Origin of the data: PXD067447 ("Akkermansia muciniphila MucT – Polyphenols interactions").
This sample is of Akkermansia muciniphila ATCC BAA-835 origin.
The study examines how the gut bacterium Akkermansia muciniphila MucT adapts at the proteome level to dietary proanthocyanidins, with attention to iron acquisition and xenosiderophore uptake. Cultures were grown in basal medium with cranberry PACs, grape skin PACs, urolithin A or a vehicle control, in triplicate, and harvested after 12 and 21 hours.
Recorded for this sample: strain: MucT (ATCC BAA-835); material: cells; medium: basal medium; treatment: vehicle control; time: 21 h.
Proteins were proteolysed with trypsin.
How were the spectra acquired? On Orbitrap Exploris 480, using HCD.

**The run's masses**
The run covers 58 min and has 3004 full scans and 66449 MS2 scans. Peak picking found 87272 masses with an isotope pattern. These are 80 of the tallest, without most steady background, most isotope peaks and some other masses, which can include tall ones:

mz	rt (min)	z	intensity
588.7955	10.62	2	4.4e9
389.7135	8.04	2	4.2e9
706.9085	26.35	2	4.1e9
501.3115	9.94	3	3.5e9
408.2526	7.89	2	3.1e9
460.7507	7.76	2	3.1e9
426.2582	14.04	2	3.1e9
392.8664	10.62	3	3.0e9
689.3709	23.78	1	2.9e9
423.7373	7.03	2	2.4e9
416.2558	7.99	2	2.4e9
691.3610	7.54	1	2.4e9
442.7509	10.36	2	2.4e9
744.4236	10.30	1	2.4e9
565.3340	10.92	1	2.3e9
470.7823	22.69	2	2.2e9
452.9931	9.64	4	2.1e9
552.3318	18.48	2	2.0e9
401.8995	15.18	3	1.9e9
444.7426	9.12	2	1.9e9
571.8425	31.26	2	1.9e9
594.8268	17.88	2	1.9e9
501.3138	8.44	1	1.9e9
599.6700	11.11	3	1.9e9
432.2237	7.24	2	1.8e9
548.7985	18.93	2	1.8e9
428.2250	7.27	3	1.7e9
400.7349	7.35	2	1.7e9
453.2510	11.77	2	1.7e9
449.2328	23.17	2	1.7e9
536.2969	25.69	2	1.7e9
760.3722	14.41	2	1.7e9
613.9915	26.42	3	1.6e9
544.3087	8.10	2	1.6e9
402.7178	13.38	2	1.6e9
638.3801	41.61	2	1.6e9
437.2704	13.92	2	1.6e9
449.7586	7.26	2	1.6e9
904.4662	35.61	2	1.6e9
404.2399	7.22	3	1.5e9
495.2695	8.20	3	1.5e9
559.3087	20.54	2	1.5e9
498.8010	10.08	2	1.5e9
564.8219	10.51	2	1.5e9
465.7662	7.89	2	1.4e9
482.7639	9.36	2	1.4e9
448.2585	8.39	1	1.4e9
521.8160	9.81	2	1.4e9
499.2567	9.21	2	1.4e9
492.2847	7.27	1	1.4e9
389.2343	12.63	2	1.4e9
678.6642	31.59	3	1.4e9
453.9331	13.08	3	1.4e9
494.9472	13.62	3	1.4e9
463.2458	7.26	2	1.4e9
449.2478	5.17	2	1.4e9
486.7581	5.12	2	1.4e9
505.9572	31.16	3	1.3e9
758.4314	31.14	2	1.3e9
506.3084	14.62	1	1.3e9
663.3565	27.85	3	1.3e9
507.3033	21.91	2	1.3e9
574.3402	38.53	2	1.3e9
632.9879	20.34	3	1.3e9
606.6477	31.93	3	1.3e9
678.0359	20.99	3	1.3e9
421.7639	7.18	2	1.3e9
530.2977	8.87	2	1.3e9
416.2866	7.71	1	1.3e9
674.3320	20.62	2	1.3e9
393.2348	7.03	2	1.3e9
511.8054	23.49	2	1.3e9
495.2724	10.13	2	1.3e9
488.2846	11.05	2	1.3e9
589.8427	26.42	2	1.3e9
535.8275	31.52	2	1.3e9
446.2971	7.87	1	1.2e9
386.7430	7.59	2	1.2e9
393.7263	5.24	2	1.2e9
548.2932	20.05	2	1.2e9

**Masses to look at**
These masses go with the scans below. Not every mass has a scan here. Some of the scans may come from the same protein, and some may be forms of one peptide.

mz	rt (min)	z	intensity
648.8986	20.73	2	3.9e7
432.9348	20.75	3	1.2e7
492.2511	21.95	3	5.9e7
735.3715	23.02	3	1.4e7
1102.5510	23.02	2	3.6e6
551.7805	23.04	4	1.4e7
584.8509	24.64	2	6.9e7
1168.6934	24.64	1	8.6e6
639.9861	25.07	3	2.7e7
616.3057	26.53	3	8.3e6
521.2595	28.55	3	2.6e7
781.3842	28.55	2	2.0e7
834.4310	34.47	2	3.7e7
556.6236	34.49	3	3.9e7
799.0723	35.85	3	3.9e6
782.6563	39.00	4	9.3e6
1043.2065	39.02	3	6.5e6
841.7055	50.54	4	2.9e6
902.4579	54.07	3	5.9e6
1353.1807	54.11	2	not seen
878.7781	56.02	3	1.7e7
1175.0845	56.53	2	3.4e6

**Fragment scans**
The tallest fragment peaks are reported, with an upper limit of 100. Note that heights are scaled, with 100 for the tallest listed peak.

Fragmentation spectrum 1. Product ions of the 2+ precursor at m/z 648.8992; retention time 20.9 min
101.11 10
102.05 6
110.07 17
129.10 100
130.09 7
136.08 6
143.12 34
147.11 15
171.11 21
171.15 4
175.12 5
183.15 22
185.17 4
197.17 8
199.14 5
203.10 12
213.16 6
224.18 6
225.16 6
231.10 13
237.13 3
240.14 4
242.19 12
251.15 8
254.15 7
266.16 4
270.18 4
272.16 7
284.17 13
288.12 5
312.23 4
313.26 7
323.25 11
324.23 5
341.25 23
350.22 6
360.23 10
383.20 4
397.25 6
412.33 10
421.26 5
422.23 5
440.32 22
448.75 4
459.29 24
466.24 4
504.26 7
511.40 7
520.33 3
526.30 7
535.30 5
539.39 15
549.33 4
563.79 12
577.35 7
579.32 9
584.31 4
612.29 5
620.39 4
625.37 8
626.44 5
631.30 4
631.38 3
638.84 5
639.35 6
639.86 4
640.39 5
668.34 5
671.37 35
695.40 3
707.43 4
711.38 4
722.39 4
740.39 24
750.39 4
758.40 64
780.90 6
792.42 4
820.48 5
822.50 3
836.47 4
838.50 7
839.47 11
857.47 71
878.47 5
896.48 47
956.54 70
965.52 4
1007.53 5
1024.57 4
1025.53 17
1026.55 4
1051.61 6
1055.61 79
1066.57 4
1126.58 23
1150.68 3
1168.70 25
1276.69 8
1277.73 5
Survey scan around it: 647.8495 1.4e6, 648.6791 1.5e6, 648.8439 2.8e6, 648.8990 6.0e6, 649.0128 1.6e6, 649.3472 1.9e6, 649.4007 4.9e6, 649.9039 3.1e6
Interpretation: KLVVVSPDVGGVK
Assignment confidence: confident, 99%
Competing matches: none close
Identified fragments: 101.11 (a1), 129.10 (y1-H2O), 130.09 (y1-NH3), 147.11 (y1), 171.15 (int VV-CO), 185.17 (int LV-CO), 199.14 (int VV), 213.16 (int LV), 224.18 (b2-H2O), 225.16 (b2-NH3), 242.19 (b2), 313.26 (a3), 323.25 (b3-H2O), 324.23 (b3-NH3), 341.25 (b3), 360.23 (y4), 412.33 (a4), 440.32 (b4), 459.29 (y5), 511.40 (a5), 539.39 (b5), 640.39 (prec-NH3++), 671.37 (y7), 740.39 (y8-H2O), 758.40 (y8), 838.50 (b8), 839.47 (y9-H2O), 857.47 (y9), 956.54 (y10), 1051.61 (b11), 1055.61 (y11), 1150.68 (b12), 1168.70 (y12)
Another precursor seems to contribute: GITEGVDVELHK, 2+, precursor 648.85. Ions: 171.11 (b2), 272.16 (b3), 284.17 (y2), 397.25 (y3), 526.30 (y4), 625.37 (y5), 896.48 (y8), 1025.53 (y9), 1126.58 (y10)

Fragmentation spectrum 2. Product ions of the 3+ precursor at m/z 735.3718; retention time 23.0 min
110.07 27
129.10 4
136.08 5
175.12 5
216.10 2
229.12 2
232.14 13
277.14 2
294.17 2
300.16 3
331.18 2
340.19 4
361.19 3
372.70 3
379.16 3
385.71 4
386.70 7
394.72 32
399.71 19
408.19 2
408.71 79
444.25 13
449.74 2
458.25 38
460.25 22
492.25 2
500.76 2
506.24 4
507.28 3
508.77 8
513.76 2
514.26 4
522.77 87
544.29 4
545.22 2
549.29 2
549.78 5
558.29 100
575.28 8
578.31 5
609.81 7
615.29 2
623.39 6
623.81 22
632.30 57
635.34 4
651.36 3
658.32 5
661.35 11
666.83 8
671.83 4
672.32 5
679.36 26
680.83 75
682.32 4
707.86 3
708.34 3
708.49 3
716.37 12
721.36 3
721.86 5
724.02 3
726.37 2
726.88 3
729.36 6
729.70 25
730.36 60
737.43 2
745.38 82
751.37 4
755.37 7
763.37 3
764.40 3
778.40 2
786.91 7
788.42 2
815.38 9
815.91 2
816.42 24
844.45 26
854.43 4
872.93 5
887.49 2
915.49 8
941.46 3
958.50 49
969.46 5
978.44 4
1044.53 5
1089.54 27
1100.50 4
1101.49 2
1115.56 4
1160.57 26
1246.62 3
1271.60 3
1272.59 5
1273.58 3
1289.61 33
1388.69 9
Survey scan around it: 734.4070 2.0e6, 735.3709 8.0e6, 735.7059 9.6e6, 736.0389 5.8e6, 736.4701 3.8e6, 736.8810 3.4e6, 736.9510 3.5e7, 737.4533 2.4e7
Interpretation: HRVNATHVEAMNVIGDVEGR
Assignment confidence: confident, 99%
Competing matches: none close
Identified fragments: 110.07 (imm H), 175.12 (y1), 229.12 (int VE), 232.14 (y2), 277.14 (b2-NH3), 294.17 (b2), 300.16 (int VEA), 331.18 (b6-H2O++), 340.19 (b6++), 399.71 (b7-H2O++), 408.71 (b7++), 449.74 (b8-NH3++), 458.25 (b8++), 460.25 (y4), 507.28 (b4), 513.76 (b9-H2O++), 514.26 (b9-NH3++), 522.77 (b9++), 549.29 (b10-H2O++), 549.78 (b10-NH3++), 558.29 (b10++), 575.28 (y5), 578.31 (b5), 615.29 (b11-NH3++), 623.81 (b11++), 632.30 (y6), 651.36 (a6), 661.35 (b6-H2O), 671.83 (b12-H2O++), 672.32 (b12-NH3++), 679.36 (b6), 680.83 (b12++), 721.36 (b13-H2O++), 721.86 (b13-NH3++), 729.36 (prec-H2O+++), 729.70 (prec-NH3+++), 730.36 (b13++), 745.38 (y7), 763.37 (y14++), 786.91 (b14++), 788.42 (a7), 816.42 (b7), 844.45 (y8), 872.93 (b16++), 915.49 (b8), 941.46 (y9-NH3), 958.50 (y9), 1044.53 (b9), 1089.54 (y10), 1115.56 (b10), 1160.57 (y11), 1246.62 (b11), 1271.60 (y12-H2O), 1272.59 (y12-NH3), 1289.61 (y12), 1388.69 (y13)

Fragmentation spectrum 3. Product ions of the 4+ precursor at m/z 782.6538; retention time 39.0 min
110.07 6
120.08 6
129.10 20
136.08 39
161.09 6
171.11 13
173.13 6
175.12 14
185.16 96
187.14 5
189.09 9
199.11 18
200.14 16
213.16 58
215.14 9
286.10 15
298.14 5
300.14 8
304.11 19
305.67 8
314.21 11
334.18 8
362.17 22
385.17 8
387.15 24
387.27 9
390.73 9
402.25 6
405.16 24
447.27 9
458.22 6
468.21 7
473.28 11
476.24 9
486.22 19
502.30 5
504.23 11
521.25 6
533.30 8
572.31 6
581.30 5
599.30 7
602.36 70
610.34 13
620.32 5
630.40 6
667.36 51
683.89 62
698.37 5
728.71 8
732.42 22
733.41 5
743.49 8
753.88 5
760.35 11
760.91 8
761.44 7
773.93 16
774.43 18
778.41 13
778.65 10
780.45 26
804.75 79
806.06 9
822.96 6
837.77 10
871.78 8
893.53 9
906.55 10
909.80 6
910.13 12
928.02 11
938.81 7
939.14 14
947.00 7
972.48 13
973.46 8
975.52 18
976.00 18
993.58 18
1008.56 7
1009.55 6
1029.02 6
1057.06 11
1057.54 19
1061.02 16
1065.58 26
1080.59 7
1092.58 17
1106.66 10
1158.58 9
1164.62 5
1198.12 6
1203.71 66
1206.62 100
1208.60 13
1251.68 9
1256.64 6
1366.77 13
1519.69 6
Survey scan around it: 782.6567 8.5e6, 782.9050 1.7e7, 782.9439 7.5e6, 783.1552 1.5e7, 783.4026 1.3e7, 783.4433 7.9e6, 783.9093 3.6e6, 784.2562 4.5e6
Interpretation: VLTSDTVPMAYGPKVDCVSVGDLLGHAVQR
Assignment confidence: confident, 99%
Competing matches: none close
Identified fragments: 110.07 (imm H), 136.08 (imm Y), 161.09 (int TS-CO), 171.11 (int LG), 175.12 (y1), 185.16 (a2), 187.14 (int LT-CO), 189.09 (int TS), 213.16 (b2), 215.14 (int LT), 286.10 (int TSD-H2O), 300.14 (int PMA), 304.11 (int TSD), 305.67 (y5++), 314.21 (b3), 334.18 (y6++), 390.73 (y7++), 402.25 (y3), 405.16 (int TSDT), 447.27 (y8++), 473.28 (y4), 533.30 (y10++), 599.30 (b6-H2O), 610.34 (y5), 667.36 (y6), 698.37 (b7-H2O), 728.71 (y21+++), 778.41 (prec-NH3++++), 778.65 (prec-NH3++++ iso1), 780.45 (y7), 804.75 (y23+++), 837.77 (y24+++), 893.53 (y8), 909.80 (y26+++), 910.13 (y26+++ iso1), 938.81 (y27+++), 939.14 (y27+++ iso1), 947.00 (y18++), 972.48 (y28+++), 973.46 (b19-H2O++), 975.52 (y19++), 1008.56 (y9), 1057.06 (y20++), 1065.58 (y10), 1092.58 (y21++), 1206.62 (y23++), 1251.68 (y12)
Another precursor seems to contribute: TPYPLSYLKDVIR, 2+, precursor 782.94. Ions: 199.11 (b2), 362.17 (b3), 387.27 (y3), 572.31 (b5), 630.40 (y5), 906.55 (y7), 993.58 (y8), 1106.66 (y9), 1203.71 (y10), 1366.77 (y11)

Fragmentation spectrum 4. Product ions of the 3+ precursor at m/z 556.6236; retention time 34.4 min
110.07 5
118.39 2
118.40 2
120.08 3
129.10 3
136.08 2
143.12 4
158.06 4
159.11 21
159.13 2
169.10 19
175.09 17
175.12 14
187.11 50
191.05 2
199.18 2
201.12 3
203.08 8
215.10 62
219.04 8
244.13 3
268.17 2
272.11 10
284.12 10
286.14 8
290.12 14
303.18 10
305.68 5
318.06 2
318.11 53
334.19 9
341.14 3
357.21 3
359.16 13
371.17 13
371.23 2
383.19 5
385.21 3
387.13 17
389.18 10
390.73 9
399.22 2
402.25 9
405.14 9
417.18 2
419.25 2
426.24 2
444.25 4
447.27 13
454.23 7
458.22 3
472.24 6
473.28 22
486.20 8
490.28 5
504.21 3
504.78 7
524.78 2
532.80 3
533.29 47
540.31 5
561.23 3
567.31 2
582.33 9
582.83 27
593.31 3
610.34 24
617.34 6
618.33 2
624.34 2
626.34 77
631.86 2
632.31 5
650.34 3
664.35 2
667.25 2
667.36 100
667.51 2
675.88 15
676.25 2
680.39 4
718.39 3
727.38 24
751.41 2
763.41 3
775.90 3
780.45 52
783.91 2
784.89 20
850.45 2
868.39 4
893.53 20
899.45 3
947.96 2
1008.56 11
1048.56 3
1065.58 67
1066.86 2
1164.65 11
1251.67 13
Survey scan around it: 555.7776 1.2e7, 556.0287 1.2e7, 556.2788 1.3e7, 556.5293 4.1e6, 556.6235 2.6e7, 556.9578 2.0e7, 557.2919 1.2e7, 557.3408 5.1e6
Compared with scan 3, the neutral mass is about 1459.74 Da lighter. The peaks in common include scan 3's y7, y7++, y8, y8++, y9, y10, y10++ and y12.
Interpretation: VDCVSVGDLLGHAVQR
Assignment confidence: confident, 99%
Competing matches: none close
Identified fragments: 110.07 (imm H), 175.09 (int CV-CO), 175.12 (y1), 187.11 (a2), 191.05 (int DC-CO), 203.08 (int CV), 215.10 (b2), 219.04 (int DC), 244.13 (int SVG), 286.14 (int GDL), 290.12 (a3), 303.18 (y2), 305.68 (y5++), 318.11 (b3), 334.19 (y6++), 359.16 (int SVGD), 385.21 (int VGDL), 389.18 (a4), 390.73 (y7++), 399.22 (int GDLL), 402.25 (y3), 405.14 (int DCVS), 417.18 (b4), 447.27 (y8++), 473.28 (y4), 486.20 (b5-H2O), 504.21 (b5), 504.78 (y9++), 524.78 (y10-NH3++), 533.29 (y10++), 582.83 (y11++), 610.34 (y5), 617.34 (y12-H2O++), 626.34 (y12++), 650.34 (y6-NH3), 667.36 (y6), 675.88 (y13++), 727.38 (y14++), 763.41 (y7-NH3), 780.45 (y7), 784.89 (y15++), 893.53 (y8), 1008.56 (y9), 1065.58 (y10), 1164.65 (y11), 1251.67 (y12)

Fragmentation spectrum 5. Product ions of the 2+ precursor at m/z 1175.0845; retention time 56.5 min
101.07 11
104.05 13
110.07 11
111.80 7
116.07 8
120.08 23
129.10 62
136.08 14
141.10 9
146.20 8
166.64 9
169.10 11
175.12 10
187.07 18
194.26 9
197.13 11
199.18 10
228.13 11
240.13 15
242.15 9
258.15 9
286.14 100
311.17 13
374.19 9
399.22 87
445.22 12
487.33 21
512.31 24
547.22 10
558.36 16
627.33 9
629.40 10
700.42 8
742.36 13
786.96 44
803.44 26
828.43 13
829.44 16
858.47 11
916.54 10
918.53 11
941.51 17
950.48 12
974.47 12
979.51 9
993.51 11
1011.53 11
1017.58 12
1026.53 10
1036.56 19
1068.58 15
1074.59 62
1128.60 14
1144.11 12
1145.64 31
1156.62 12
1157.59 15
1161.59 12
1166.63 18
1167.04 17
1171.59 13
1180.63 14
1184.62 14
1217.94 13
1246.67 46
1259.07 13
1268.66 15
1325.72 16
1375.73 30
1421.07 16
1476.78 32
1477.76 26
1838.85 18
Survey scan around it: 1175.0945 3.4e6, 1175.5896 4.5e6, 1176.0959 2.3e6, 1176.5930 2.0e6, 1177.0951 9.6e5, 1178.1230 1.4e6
Interpretation: DAVLIDDMTETAGTLCAAANILK
Assignment confidence: confident, 99%
Competing matches: none close
Identified fragments: 104.05 (imm M), 129.10 (y1-H2O), 187.07 (b2), 228.13 (int NI), 258.15 (a3), 286.14 (b3), 399.22 (b4), 487.33 (y4), 512.31 (b5), 558.36 (y5), 627.33 (b6), 629.40 (y6), 700.42 (y7), 742.36 (b7), 803.44 (y8), 916.54 (y9), 1017.58 (y10), 1074.59 (y11), 1128.60 (y12-NH3), 1145.64 (y12), 1246.67 (y13), 1375.73 (y14), 1476.78 (y15)

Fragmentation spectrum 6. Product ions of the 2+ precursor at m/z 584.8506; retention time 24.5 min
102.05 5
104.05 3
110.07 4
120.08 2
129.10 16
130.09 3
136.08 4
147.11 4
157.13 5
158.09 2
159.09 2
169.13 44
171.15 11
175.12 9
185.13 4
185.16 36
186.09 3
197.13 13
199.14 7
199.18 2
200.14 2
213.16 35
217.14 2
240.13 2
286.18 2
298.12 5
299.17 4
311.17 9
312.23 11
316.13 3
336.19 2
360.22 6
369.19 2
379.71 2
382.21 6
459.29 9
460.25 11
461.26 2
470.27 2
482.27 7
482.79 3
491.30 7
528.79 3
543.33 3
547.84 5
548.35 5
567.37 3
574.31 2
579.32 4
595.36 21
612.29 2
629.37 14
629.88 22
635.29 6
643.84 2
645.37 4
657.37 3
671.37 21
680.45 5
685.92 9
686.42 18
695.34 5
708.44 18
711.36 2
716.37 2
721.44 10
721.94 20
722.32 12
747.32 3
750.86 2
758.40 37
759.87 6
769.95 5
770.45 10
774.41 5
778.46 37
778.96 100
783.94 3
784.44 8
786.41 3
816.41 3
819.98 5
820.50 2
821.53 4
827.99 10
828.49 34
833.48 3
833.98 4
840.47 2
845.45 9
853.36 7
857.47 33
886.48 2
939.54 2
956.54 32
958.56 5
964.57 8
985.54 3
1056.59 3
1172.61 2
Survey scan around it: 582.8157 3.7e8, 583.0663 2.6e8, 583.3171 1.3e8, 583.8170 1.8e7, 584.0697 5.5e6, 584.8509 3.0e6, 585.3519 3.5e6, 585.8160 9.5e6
Against scan 1, this peptide measures about 128.10 Da lighter. Recurring here: that scan's y1, y4, y5, y7, y8, y9 and y10. Moved by the same mass: that scan's b3 to 213.16 (b2 here), b4 to 312.23 (b3 here).
Interpretation: LVVVSPDVGGVK
Assignment confidence: confident, 99%
Competing matches: none close
Identified fragments: 129.10 (y1-H2O), 130.09 (y1-NH3), 147.11 (y1), 185.16 (a2), 213.16 (b2), 286.18 (y3-NH3), 312.23 (b3), 336.19 (y7++), 360.22 (y4), 379.71 (y8++), 459.29 (y5), 574.31 (y6), 671.37 (y7), 758.40 (y8), 857.47 (y9), 956.54 (y10)

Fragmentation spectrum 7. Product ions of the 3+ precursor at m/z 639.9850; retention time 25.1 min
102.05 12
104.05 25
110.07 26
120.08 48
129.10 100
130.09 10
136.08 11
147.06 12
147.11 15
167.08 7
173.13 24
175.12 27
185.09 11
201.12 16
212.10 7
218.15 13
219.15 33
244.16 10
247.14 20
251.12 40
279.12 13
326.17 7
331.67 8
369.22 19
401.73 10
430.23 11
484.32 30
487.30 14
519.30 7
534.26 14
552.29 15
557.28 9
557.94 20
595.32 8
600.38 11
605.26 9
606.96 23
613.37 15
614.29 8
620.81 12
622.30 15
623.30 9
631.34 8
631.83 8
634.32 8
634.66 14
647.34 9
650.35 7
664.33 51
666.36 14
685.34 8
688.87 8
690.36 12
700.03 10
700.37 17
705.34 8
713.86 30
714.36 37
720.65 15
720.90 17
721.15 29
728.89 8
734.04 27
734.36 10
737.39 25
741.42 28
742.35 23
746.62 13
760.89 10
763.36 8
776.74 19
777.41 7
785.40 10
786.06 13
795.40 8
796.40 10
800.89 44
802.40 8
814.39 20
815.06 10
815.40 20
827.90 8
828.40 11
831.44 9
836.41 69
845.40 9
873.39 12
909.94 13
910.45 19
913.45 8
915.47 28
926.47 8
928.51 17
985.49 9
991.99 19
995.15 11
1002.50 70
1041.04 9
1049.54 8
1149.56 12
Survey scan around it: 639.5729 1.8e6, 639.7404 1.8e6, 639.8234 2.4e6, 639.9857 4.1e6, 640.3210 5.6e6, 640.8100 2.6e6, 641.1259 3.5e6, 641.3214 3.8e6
Interpretation: VFAC(pam)VSHGVLGDMARER
Assignment confidence: probable, 90%
Competing matches: none close
Identified fragments: 102.05 (imm E), 104.05 (imm M), 110.07 (imm H), 120.08 (imm F), 175.12 (y1), 219.15 (a2), 247.14 (b2), 331.67 (y5++), 534.26 (y14+++), 552.29 (y10++), 557.94 (y15+++), 606.96 (y16+++), 620.81 (y11++), 664.33 (y12++), 705.34 (y13-NH3++), 713.86 (y13++), 714.36 (y13++ iso1), 800.89 (y14++), 815.40 (b7), 827.90 (y15-NH3++), 828.40 (y15-NH3++ iso1), 836.41 (y15++), 909.94 (y16++), 910.45 (y16++ iso1)

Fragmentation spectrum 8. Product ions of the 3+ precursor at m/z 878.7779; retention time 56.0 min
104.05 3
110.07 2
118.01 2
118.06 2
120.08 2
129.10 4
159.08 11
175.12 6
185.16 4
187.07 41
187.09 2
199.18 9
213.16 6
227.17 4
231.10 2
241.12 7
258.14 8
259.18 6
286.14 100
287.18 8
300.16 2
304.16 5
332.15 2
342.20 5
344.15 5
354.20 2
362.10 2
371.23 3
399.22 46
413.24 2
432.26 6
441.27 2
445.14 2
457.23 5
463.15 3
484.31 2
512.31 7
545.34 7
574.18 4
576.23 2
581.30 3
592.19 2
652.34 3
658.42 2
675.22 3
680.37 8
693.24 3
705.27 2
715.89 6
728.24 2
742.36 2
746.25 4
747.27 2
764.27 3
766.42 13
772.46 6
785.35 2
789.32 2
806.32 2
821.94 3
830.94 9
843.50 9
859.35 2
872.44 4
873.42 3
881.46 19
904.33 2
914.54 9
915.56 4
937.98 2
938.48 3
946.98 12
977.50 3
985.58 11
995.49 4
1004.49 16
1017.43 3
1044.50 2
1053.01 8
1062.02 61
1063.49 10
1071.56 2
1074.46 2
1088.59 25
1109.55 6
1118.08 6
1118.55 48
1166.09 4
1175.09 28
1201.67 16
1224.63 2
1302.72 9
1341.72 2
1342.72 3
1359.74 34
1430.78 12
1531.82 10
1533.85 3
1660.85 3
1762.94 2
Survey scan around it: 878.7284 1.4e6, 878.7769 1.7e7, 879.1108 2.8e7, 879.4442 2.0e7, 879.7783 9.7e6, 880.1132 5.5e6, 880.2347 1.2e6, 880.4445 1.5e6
Against scan 5, the neutral mass is about 285.16 Da heavier. The peaks in common include that scan's b2, b3, b4, b5 and b7. Moved by the same mass: scan 5's y5 to 843.50 (y7 here), y6 to 914.54 (y8 here), y7 to 985.58 (y9 here), y8 to 1088.59 (y10 here), y10 to 1302.72 (y12 here).
Interpretation: DAVLIDDMTETAGTLCAAANILKER
Assignment confidence: confident, 99%
Competing matches: none close
Identified fragments: 104.05 (imm M), 159.08 (a2), 175.12 (y1), 185.16 (int VL-CO), 187.07 (b2), 199.18 (int LI-CO), 213.16 (int VL), 227.17 (int LI), 231.10 (int TE), 258.14 (a3), 286.14 (b3), 304.16 (y2), 332.15 (int TET), 342.20 (int LID), 344.15 (int IDD), 362.10 (int DDM), 371.23 (a4), 399.22 (b4), 432.26 (y3), 441.27 (int VLID), 457.23 (int LIDD), 463.15 (int DDMT), 484.31 (a5), 512.31 (b5), 545.34 (y4), 658.42 (y5), 680.37 (y13++), 715.89 (y14++), 742.36 (b7), 766.42 (y15++), 772.46 (y6), 821.94 (y16-H2O++), 830.94 (y16++), 843.50 (y7), 881.46 (y17++), 914.54 (y8), 937.98 (y18-H2O++), 938.48 (y18-H2O++ iso1), 946.98 (y18++), 985.58 (y9), 995.49 (y19-H2O++), 1004.49 (y19++), 1053.01 (y20-H2O++), 1062.02 (y20++), 1071.56 (y10-NH3), 1088.59 (y10), 1109.55 (y21-H2O++), 1118.55 (y21++), 1166.09 (b23++), 1175.09 (y22++), 1201.67 (y11), 1224.63 (y23++), 1302.72 (y12), 1341.72 (y13-H2O), 1342.72 (y13-NH3), 1359.74 (y13), 1430.78 (y14), 1531.82 (y15)

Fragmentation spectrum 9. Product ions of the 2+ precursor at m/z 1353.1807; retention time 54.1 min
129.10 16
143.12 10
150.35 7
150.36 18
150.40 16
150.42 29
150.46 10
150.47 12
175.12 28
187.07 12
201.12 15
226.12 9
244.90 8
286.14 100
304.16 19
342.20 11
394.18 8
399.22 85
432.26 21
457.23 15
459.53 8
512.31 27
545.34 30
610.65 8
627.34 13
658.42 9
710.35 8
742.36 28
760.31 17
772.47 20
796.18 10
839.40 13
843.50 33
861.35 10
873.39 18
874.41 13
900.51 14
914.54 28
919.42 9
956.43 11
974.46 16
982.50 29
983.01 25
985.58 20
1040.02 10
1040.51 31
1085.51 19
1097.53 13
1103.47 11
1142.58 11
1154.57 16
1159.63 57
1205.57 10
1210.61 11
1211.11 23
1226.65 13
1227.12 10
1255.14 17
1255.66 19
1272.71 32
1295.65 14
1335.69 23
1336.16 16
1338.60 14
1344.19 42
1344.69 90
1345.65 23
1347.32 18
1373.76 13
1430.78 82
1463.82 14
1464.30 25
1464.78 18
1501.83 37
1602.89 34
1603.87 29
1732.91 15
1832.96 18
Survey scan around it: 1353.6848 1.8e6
Against scan 8, the neutral mass is about 71.03 Da heavier. The peaks in common include scan 8's y2, y3, y4, y5, y6, y7, y8 and y9. Shifted by that mass: scan 8's y10 to 1159.63, y11 to 1272.71, y12 to 1373.76, y13 to 1430.78, y14 to 1501.83.
Interpretation: DAVLIDDMTETAGTLC(pam)AAANILKER
Assignment confidence: probable, 90%
Competing matches: none close
Identified fragments: 175.12 (y1), 187.07 (b2), 286.14 (b3), 304.16 (y2), 399.22 (b4), 432.26 (y3), 457.23 (int LIDD), 512.31 (b5), 545.34 (y4), 627.34 (b6), 658.42 (y5), 742.36 (b7), 772.47 (y6), 843.50 (y7), 873.39 (b8), 914.54 (y8), 956.43 (b9-H2O), 974.46 (b9), 982.50 (y18++), 985.58 (y9), 1040.02 (y19++), 1097.53 (y20++), 1103.47 (b10), 1142.58 (y10-NH3), 1159.63 (y10), 1210.61 (y22++), 1211.11 (y22++ iso1), 1272.71 (y11), 1295.65 (y24++), 1344.19 (prec-H2O++), 1344.69 (prec-NH3++), 1373.76 (y12), 1430.78 (y13), 1501.83 (y14), 1602.89 (y15), 1832.96 (y17)

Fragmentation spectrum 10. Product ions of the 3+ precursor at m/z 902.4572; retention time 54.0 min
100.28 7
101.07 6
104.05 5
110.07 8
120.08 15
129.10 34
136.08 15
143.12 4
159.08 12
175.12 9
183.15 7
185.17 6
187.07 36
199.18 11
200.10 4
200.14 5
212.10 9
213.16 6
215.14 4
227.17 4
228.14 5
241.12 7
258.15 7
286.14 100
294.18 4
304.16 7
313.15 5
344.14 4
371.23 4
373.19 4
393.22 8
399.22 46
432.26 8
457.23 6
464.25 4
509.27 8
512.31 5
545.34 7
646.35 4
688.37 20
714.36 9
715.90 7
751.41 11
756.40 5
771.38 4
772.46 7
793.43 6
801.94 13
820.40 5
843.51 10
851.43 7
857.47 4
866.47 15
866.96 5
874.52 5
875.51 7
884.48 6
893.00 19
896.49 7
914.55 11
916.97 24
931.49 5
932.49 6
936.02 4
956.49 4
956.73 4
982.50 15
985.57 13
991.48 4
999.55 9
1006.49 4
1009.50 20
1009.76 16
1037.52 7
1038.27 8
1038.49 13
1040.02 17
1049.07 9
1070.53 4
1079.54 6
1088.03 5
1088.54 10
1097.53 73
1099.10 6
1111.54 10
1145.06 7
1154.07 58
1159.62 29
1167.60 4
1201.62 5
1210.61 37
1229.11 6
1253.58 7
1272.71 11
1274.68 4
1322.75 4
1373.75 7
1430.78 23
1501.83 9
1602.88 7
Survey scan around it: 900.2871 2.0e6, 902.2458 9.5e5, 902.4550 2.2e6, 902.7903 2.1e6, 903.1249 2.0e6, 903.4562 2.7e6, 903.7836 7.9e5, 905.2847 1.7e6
Same neutral mass as scan 9, in a different charge state and at about the same time. Recurring here: scan 9's y12, y13, y14, y15, y18++, y19++, y20++ and y22++.
Interpretation: DAVLIDDMTETAGTLC(pam)AAANILKER
Assignment confidence: probable, 90%
Competing matches: none close
Identified fragments: 104.05 (imm M), 159.08 (a2), 175.12 (y1), 185.17 (int VL-CO), 187.07 (b2), 199.18 (int LI-CO), 200.14 (int NI-CO), 213.16 (int VL), 215.14 (int TL), 227.17 (int LI), 228.14 (int NI), 258.15 (a3), 286.14 (b3), 304.16 (y2), 371.23 (a4), 399.22 (b4), 432.26 (y3), 457.23 (int LIDD), 512.31 (b5), 545.34 (y4), 715.90 (y13++), 751.41 (y14++), 772.46 (y6), 793.43 (y15-NH3++), 801.94 (y15++), 843.51 (y7), 866.47 (y16++), 914.55 (y8), 916.97 (y17++), 982.50 (y18++), 985.57 (y9), 1040.02 (y19++), 1088.54 (y20-H2O++), 1097.53 (y20++), 1145.06 (y21-H2O++), 1154.07 (y21++), 1159.62 (y10), 1201.62 (b23++), 1210.61 (y22++), 1272.71 (y11), 1373.75 (y12), 1430.78 (y13), 1501.83 (y14), 1602.88 (y15)

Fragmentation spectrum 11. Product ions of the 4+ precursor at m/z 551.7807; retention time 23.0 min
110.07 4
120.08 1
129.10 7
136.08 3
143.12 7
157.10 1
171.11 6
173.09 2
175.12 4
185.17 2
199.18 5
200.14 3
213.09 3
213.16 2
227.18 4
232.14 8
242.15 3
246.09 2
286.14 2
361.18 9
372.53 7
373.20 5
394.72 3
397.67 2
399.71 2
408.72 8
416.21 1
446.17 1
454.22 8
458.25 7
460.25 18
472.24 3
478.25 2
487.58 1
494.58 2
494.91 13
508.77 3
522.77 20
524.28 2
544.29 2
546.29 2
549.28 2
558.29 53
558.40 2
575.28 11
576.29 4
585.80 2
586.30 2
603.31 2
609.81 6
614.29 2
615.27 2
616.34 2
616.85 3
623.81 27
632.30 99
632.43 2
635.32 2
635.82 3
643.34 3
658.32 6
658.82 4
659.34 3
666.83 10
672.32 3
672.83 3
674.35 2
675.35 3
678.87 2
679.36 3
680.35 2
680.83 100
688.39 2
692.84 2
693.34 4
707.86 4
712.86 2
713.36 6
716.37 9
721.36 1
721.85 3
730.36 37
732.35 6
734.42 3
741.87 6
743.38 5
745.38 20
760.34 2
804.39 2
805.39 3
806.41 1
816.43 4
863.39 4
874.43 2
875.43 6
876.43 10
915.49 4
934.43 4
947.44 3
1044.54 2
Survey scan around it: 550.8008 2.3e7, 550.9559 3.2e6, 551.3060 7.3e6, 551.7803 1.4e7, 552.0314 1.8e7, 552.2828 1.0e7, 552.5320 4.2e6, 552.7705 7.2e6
Same neutral mass as scan 2, at another charge and at about the same time. Shared peaks include scan 2's b12++, b13++, y1, y2, y4, y5, y6 and y7.
Interpretation: HRVNATHVEAMNVIGDVEGR
Assignment confidence: confident, 99%
Competing matches: none close
Identified fragments: 110.07 (imm H), 143.12 (int IG-CO), 171.11 (int IG), 173.09 (int AT), 175.12 (y1), 185.17 (int VI-CO), 213.16 (int VI), 232.14 (y2), 246.09 (int MN), 286.14 (int IGD), 361.18 (y3), 372.53 (b10+++), 373.20 (y7++), 399.71 (b7-H2O++), 408.72 (b7++), 416.21 (b11+++), 446.17 (int EAMN), 454.22 (b12+++), 458.25 (b8++), 460.25 (y4), 522.77 (b9++), 549.28 (b10-H2O++), 558.29 (b10++), 575.28 (y5), 614.29 (y6-H2O), 615.27 (y6-NH3), 623.81 (b11++), 632.30 (y6), 658.32 (b18+++), 672.32 (b12-NH3++), 672.83 (b12-NH3++ iso1), 679.36 (b6), 680.83 (b12++), 721.36 (b13-H2O++), 721.85 (b13-NH3++), 730.36 (b13++), 745.38 (y7), 805.39 (y15-NH3++), 806.41 (b15-H2O++), 816.43 (b7), 915.49 (b8), 1044.54 (b9)

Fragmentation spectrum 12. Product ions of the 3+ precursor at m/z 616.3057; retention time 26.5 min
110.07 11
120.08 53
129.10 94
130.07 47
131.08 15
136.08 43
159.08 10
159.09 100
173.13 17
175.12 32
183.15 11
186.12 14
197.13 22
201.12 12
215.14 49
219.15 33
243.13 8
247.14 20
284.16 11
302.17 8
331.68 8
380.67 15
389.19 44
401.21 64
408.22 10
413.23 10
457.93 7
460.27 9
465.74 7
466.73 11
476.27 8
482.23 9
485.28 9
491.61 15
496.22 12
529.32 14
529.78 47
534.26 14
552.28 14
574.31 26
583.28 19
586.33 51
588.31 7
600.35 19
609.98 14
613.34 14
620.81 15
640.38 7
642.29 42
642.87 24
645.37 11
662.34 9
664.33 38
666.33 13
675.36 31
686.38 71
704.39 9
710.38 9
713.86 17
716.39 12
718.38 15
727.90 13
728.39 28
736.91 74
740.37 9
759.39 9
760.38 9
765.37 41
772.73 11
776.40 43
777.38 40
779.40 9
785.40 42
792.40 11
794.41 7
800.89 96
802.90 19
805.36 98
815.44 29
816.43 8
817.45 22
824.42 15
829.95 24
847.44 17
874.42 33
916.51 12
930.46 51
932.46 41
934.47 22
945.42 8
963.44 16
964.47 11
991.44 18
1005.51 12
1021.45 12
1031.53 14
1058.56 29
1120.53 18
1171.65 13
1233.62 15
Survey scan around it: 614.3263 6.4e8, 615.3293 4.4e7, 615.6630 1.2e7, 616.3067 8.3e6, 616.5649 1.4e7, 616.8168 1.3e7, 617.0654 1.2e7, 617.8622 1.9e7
Against scan 7, this peptide measures about 71.04 Da lighter. Recurring here: that scan's b2, y1, y5++, y10++, y11++, y12++ and y13++. Shifted by that mass, divided by the ion's charge: scan 7's y14++ to 765.37, y15++ to 800.89, y15+++ to 534.26, y16++ to 874.42, y16+++ to 583.28.
Interpretation: VFACVSHGVLGDMARER
Assignment confidence: confident, 99%
Competing matches: none close
Identified fragments: 110.07 (imm H), 120.08 (imm F), 175.12 (y1), 219.15 (a2), 247.14 (b2), 331.68 (y5++), 380.67 (y6-NH3++), 389.19 (y6++), 460.27 (y3), 534.26 (y15+++), 552.28 (y10++), 583.28 (y16+++), 620.81 (y11++), 662.34 (y5), 664.33 (y12++), 713.86 (y13++), 765.37 (y14++), 777.38 (y6), 800.89 (y15++), 874.42 (y16++)

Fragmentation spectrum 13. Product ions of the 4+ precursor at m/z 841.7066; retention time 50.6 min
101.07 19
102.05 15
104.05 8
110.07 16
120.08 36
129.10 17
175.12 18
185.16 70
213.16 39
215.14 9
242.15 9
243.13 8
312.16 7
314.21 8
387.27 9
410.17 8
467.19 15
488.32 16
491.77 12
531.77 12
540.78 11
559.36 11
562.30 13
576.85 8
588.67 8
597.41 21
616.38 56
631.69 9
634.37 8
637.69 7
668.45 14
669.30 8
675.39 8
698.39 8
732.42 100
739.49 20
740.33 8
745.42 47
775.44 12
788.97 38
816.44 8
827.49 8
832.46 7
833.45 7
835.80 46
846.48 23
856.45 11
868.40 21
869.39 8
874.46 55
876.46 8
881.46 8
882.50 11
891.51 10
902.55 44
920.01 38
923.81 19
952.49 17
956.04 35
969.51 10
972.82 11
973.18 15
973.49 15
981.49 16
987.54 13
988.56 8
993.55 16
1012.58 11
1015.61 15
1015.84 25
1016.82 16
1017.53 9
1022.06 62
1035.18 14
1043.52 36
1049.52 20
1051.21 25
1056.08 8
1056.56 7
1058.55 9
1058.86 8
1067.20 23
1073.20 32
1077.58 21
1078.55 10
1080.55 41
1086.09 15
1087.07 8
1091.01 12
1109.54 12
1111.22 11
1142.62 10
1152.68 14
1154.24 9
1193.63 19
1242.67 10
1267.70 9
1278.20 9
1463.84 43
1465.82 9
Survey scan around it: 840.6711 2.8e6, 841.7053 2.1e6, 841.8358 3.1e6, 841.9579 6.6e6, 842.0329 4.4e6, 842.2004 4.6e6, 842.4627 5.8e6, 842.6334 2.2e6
Interpretation: VLTMDLHAAQIQGFFDIPVDHLYAAPVLIR
Assignment confidence: confident, 99%
Competing matches: none close
Identified fragments: 101.07 (imm Q), 104.05 (imm M), 110.07 (imm H), 120.08 (imm F), 175.12 (y1), 185.16 (a2), 213.16 (b2), 215.14 (int LT), 242.15 (int QI), 312.16 (int PVD), 314.21 (b3), 467.19 (int GFFD), 531.77 (b10-H2O++), 540.78 (b10++), 562.30 (int PVDHL), 576.85 (y10++), 597.41 (y5), 634.37 (y11++), 668.45 (y6), 675.39 (y12-NH3++), 732.42 (y13++), 739.49 (y7), 788.97 (y14++), 846.48 (y15++), 881.46 (b8), 902.55 (y8), 920.01 (y16++), 952.49 (b9), 993.55 (y17++), 1017.53 (y27+++), 1022.06 (y18++), 1051.21 (y28+++), 1077.58 (y19-NH3++), 1080.55 (b10), 1086.09 (y19++), 1142.62 (y20++), 1152.68 (y10), 1193.63 (b11), 1463.84 (y13)
Another precursor seems to contribute: LRELKEVLSGRGGATLTELSMGMSHDFETAIEEGATLVR, 5+, precursor 841.63. Ions: 387.27 (y3), 488.32 (y4), 559.36 (y5), 616.38 (y6), 745.42 (y7), 874.46 (y8)

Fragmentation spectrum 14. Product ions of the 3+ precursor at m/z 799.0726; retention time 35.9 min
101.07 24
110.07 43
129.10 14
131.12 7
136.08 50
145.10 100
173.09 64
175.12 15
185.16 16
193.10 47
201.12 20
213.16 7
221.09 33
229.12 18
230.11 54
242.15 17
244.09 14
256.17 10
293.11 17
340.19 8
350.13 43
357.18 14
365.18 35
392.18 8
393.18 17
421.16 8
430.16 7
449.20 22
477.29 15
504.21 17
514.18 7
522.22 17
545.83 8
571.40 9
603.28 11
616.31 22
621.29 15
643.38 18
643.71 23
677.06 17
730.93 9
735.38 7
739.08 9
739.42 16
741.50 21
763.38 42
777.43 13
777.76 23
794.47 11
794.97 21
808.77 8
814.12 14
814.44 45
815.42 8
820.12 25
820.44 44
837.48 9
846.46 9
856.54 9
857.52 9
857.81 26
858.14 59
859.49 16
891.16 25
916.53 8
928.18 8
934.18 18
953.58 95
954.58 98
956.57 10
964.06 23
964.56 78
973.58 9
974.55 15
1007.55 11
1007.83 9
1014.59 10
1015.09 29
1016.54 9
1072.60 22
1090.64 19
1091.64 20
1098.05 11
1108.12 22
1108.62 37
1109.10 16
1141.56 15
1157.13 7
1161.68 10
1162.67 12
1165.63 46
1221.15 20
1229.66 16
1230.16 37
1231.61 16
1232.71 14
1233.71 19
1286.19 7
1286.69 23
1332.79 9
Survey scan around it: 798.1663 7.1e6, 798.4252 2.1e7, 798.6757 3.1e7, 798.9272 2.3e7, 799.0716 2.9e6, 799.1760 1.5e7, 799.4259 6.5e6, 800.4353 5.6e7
Interpretation: no reliable match

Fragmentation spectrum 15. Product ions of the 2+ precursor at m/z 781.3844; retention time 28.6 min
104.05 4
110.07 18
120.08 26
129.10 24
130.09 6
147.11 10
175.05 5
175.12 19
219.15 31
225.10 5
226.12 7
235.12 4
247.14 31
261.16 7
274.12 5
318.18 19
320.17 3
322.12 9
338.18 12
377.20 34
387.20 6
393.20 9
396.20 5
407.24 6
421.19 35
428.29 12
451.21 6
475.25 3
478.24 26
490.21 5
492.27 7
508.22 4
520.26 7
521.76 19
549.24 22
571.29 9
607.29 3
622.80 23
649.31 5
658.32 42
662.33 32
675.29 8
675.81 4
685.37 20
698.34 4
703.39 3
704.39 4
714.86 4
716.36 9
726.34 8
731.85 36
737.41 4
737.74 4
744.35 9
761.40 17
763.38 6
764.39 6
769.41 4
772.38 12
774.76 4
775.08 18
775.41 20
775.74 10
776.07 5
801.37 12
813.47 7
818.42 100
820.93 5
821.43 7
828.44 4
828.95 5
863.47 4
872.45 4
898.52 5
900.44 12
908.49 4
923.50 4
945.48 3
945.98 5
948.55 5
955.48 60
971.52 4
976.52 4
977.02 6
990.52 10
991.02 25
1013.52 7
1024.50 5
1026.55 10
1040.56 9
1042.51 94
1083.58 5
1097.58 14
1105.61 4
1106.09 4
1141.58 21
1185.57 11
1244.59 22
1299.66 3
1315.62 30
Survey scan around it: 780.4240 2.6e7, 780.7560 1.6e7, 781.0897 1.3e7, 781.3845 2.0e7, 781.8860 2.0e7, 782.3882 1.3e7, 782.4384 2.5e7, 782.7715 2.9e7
Compared with scan 12, the neutral mass is about 285.14 Da lighter. Recurring here: scan 12's b2 and y1. Shifted by that mass, divided by the ion's charge: scan 12's y5 to 377.20 (y3 here), y11++ to 478.24 (y9++ here), y12++ to 521.76 (y10++ here), y13++ to 571.29 (y11++ here), y14++ to 622.80 (y12++ here).
Interpretation: VFACVSHGVLGDMAR
Assignment confidence: confident, 99%
Competing matches: none close
Identified fragments: 104.05 (imm M), 110.07 (imm H), 120.08 (imm F), 175.05 (int AC), 175.12 (y1), 219.15 (a2), 225.10 (int SH), 247.14 (b2), 274.12 (int ACV), 318.18 (b3), 322.12 (int FAC), 377.20 (y3), 393.20 (a4), 407.24 (int HGVL), 421.19 (b4), 478.24 (y9++), 520.26 (b5), 521.76 (y10++), 549.24 (y5), 571.29 (y11++), 607.29 (b6), 622.80 (y12++), 649.31 (y13-H2O++), 658.32 (y13++), 662.33 (y6), 716.36 (a7), 726.34 (b7-H2O), 731.85 (y14++), 744.35 (b7), 761.40 (y7), 772.38 (prec-H2O++), 801.37 (b8), 818.42 (y8), 872.45 (a9), 900.44 (b9), 955.48 (y9), 1013.52 (b10), 1024.50 (y10-H2O), 1042.51 (y10), 1141.58 (y11), 1185.57 (b12), 1244.59 (y12), 1315.62 (y13)

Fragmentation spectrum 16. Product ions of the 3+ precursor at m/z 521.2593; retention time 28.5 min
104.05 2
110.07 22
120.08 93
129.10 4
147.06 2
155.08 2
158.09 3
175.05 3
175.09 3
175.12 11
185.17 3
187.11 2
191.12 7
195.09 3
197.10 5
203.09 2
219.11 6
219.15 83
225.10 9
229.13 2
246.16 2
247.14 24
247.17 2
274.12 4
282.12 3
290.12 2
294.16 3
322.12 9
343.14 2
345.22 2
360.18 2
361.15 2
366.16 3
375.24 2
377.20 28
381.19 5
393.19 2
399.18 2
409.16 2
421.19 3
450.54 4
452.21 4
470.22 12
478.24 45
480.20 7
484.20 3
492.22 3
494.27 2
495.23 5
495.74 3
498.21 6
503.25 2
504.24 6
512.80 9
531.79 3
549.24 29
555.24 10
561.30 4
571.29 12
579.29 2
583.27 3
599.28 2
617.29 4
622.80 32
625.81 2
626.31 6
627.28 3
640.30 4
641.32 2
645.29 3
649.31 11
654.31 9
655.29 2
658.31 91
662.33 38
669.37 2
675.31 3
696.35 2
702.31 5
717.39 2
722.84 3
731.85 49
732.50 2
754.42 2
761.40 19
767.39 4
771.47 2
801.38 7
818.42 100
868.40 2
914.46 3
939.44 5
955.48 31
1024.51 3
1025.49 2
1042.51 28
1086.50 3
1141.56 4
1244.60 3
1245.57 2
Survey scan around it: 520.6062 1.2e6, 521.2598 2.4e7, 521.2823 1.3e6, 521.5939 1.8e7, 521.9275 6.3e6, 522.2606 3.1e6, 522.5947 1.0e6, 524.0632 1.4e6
Same neutral mass as scan 15, in a different charge state and at about the same time. Recurring here: scan 15's y9, y9++, y10, y11++, y12, y12++, y13++ and y14++.
Interpretation: VFACVSHGVLGDMAR
Assignment confidence: confident, 99%
Competing matches: none close
Identified fragments: 104.05 (imm M), 110.07 (imm H), 120.08 (imm F), 147.06 (int AC-CO), 158.09 (y1-NH3), 175.05 (int AC), 175.09 (int CV-CO), 175.12 (y1), 187.11 (int VS), 191.12 (int FA-CO), 195.09 (int HG), 197.10 (int SH-CO), 203.09 (int CV), 219.11 (int FA), 219.15 (a2), 225.10 (int SH), 229.13 (b2-H2O), 246.16 (y2), 247.14 (b2), 274.12 (int ACV), 282.12 (int SHG), 290.12 (int CVS), 294.16 (int HGV), 322.12 (int FAC), 361.15 (int ACVS), 377.20 (y3), 381.19 (int VSHG), 393.19 (a4), 421.19 (b4), 478.24 (y9++), 492.22 (y4), 549.24 (y5), 571.29 (y11++), 622.80 (y12++), 649.31 (y13-H2O++), 658.31 (y13++), 662.33 (y6), 722.84 (y14-H2O++), 731.85 (y14++), 761.40 (y7), 818.42 (y8), 955.48 (y9), 1025.49 (y10-NH3), 1042.51 (y10), 1244.60 (y12)

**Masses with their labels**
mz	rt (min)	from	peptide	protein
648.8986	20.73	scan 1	KLVVVSPDVGGVK	prs
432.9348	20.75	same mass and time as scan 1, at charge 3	KLVVVSPDVGGVK	prs
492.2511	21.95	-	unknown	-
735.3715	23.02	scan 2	HRVNATHVEAMNVIGDVEGR	prs
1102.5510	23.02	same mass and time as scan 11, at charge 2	HRVNATHVEAMNVIGDVEGR	prs
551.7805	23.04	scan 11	HRVNATHVEAMNVIGDVEGR	prs
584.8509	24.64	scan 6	LVVVSPDVGGVK	prs
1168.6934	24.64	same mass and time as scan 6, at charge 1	LVVVSPDVGGVK	prs
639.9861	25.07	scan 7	VFAC(pam)VSHGVLGDMARER	prs
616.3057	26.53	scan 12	VFACVSHGVLGDMARER	prs
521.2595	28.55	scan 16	VFACVSHGVLGDMAR	prs
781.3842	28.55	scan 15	VFACVSHGVLGDMAR	prs
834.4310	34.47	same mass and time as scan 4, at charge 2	VDCVSVGDLLGHAVQR	prs
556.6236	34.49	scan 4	VDCVSVGDLLGHAVQR	prs
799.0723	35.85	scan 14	unknown	-
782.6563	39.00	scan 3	VLTSDTVPMAYGPKVDCVSVGDLLGHAVQR	prs
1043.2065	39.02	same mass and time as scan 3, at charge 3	VLTSDTVPMAYGPKVDCVSVGDLLGHAVQR	prs
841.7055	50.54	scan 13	VLTMDLHAAQIQGFFDIPVDHLYAAPVLIR	prs
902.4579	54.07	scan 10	DAVLIDDMTETAGTLC(pam)AAANILKER	prs
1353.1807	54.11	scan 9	DAVLIDDMTETAGTLC(pam)AAANILKER	prs
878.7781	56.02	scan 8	DAVLIDDMTETAGTLCAAANILKER	prs
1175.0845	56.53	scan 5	DAVLIDDMTETAGTLCAAANILK	prs

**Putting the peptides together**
- Scans 1, 2, 3, 4, 5, 6, 7, 8, 9, 10, 11, 12, 13, 15 and 16: 10 peptides of Ribose-phosphate pyrophosphokinase (prs, B2UL20). These scans cover residues 121-150, 162-174, 193-237, 242-258 and 267-296 of its 309 residues.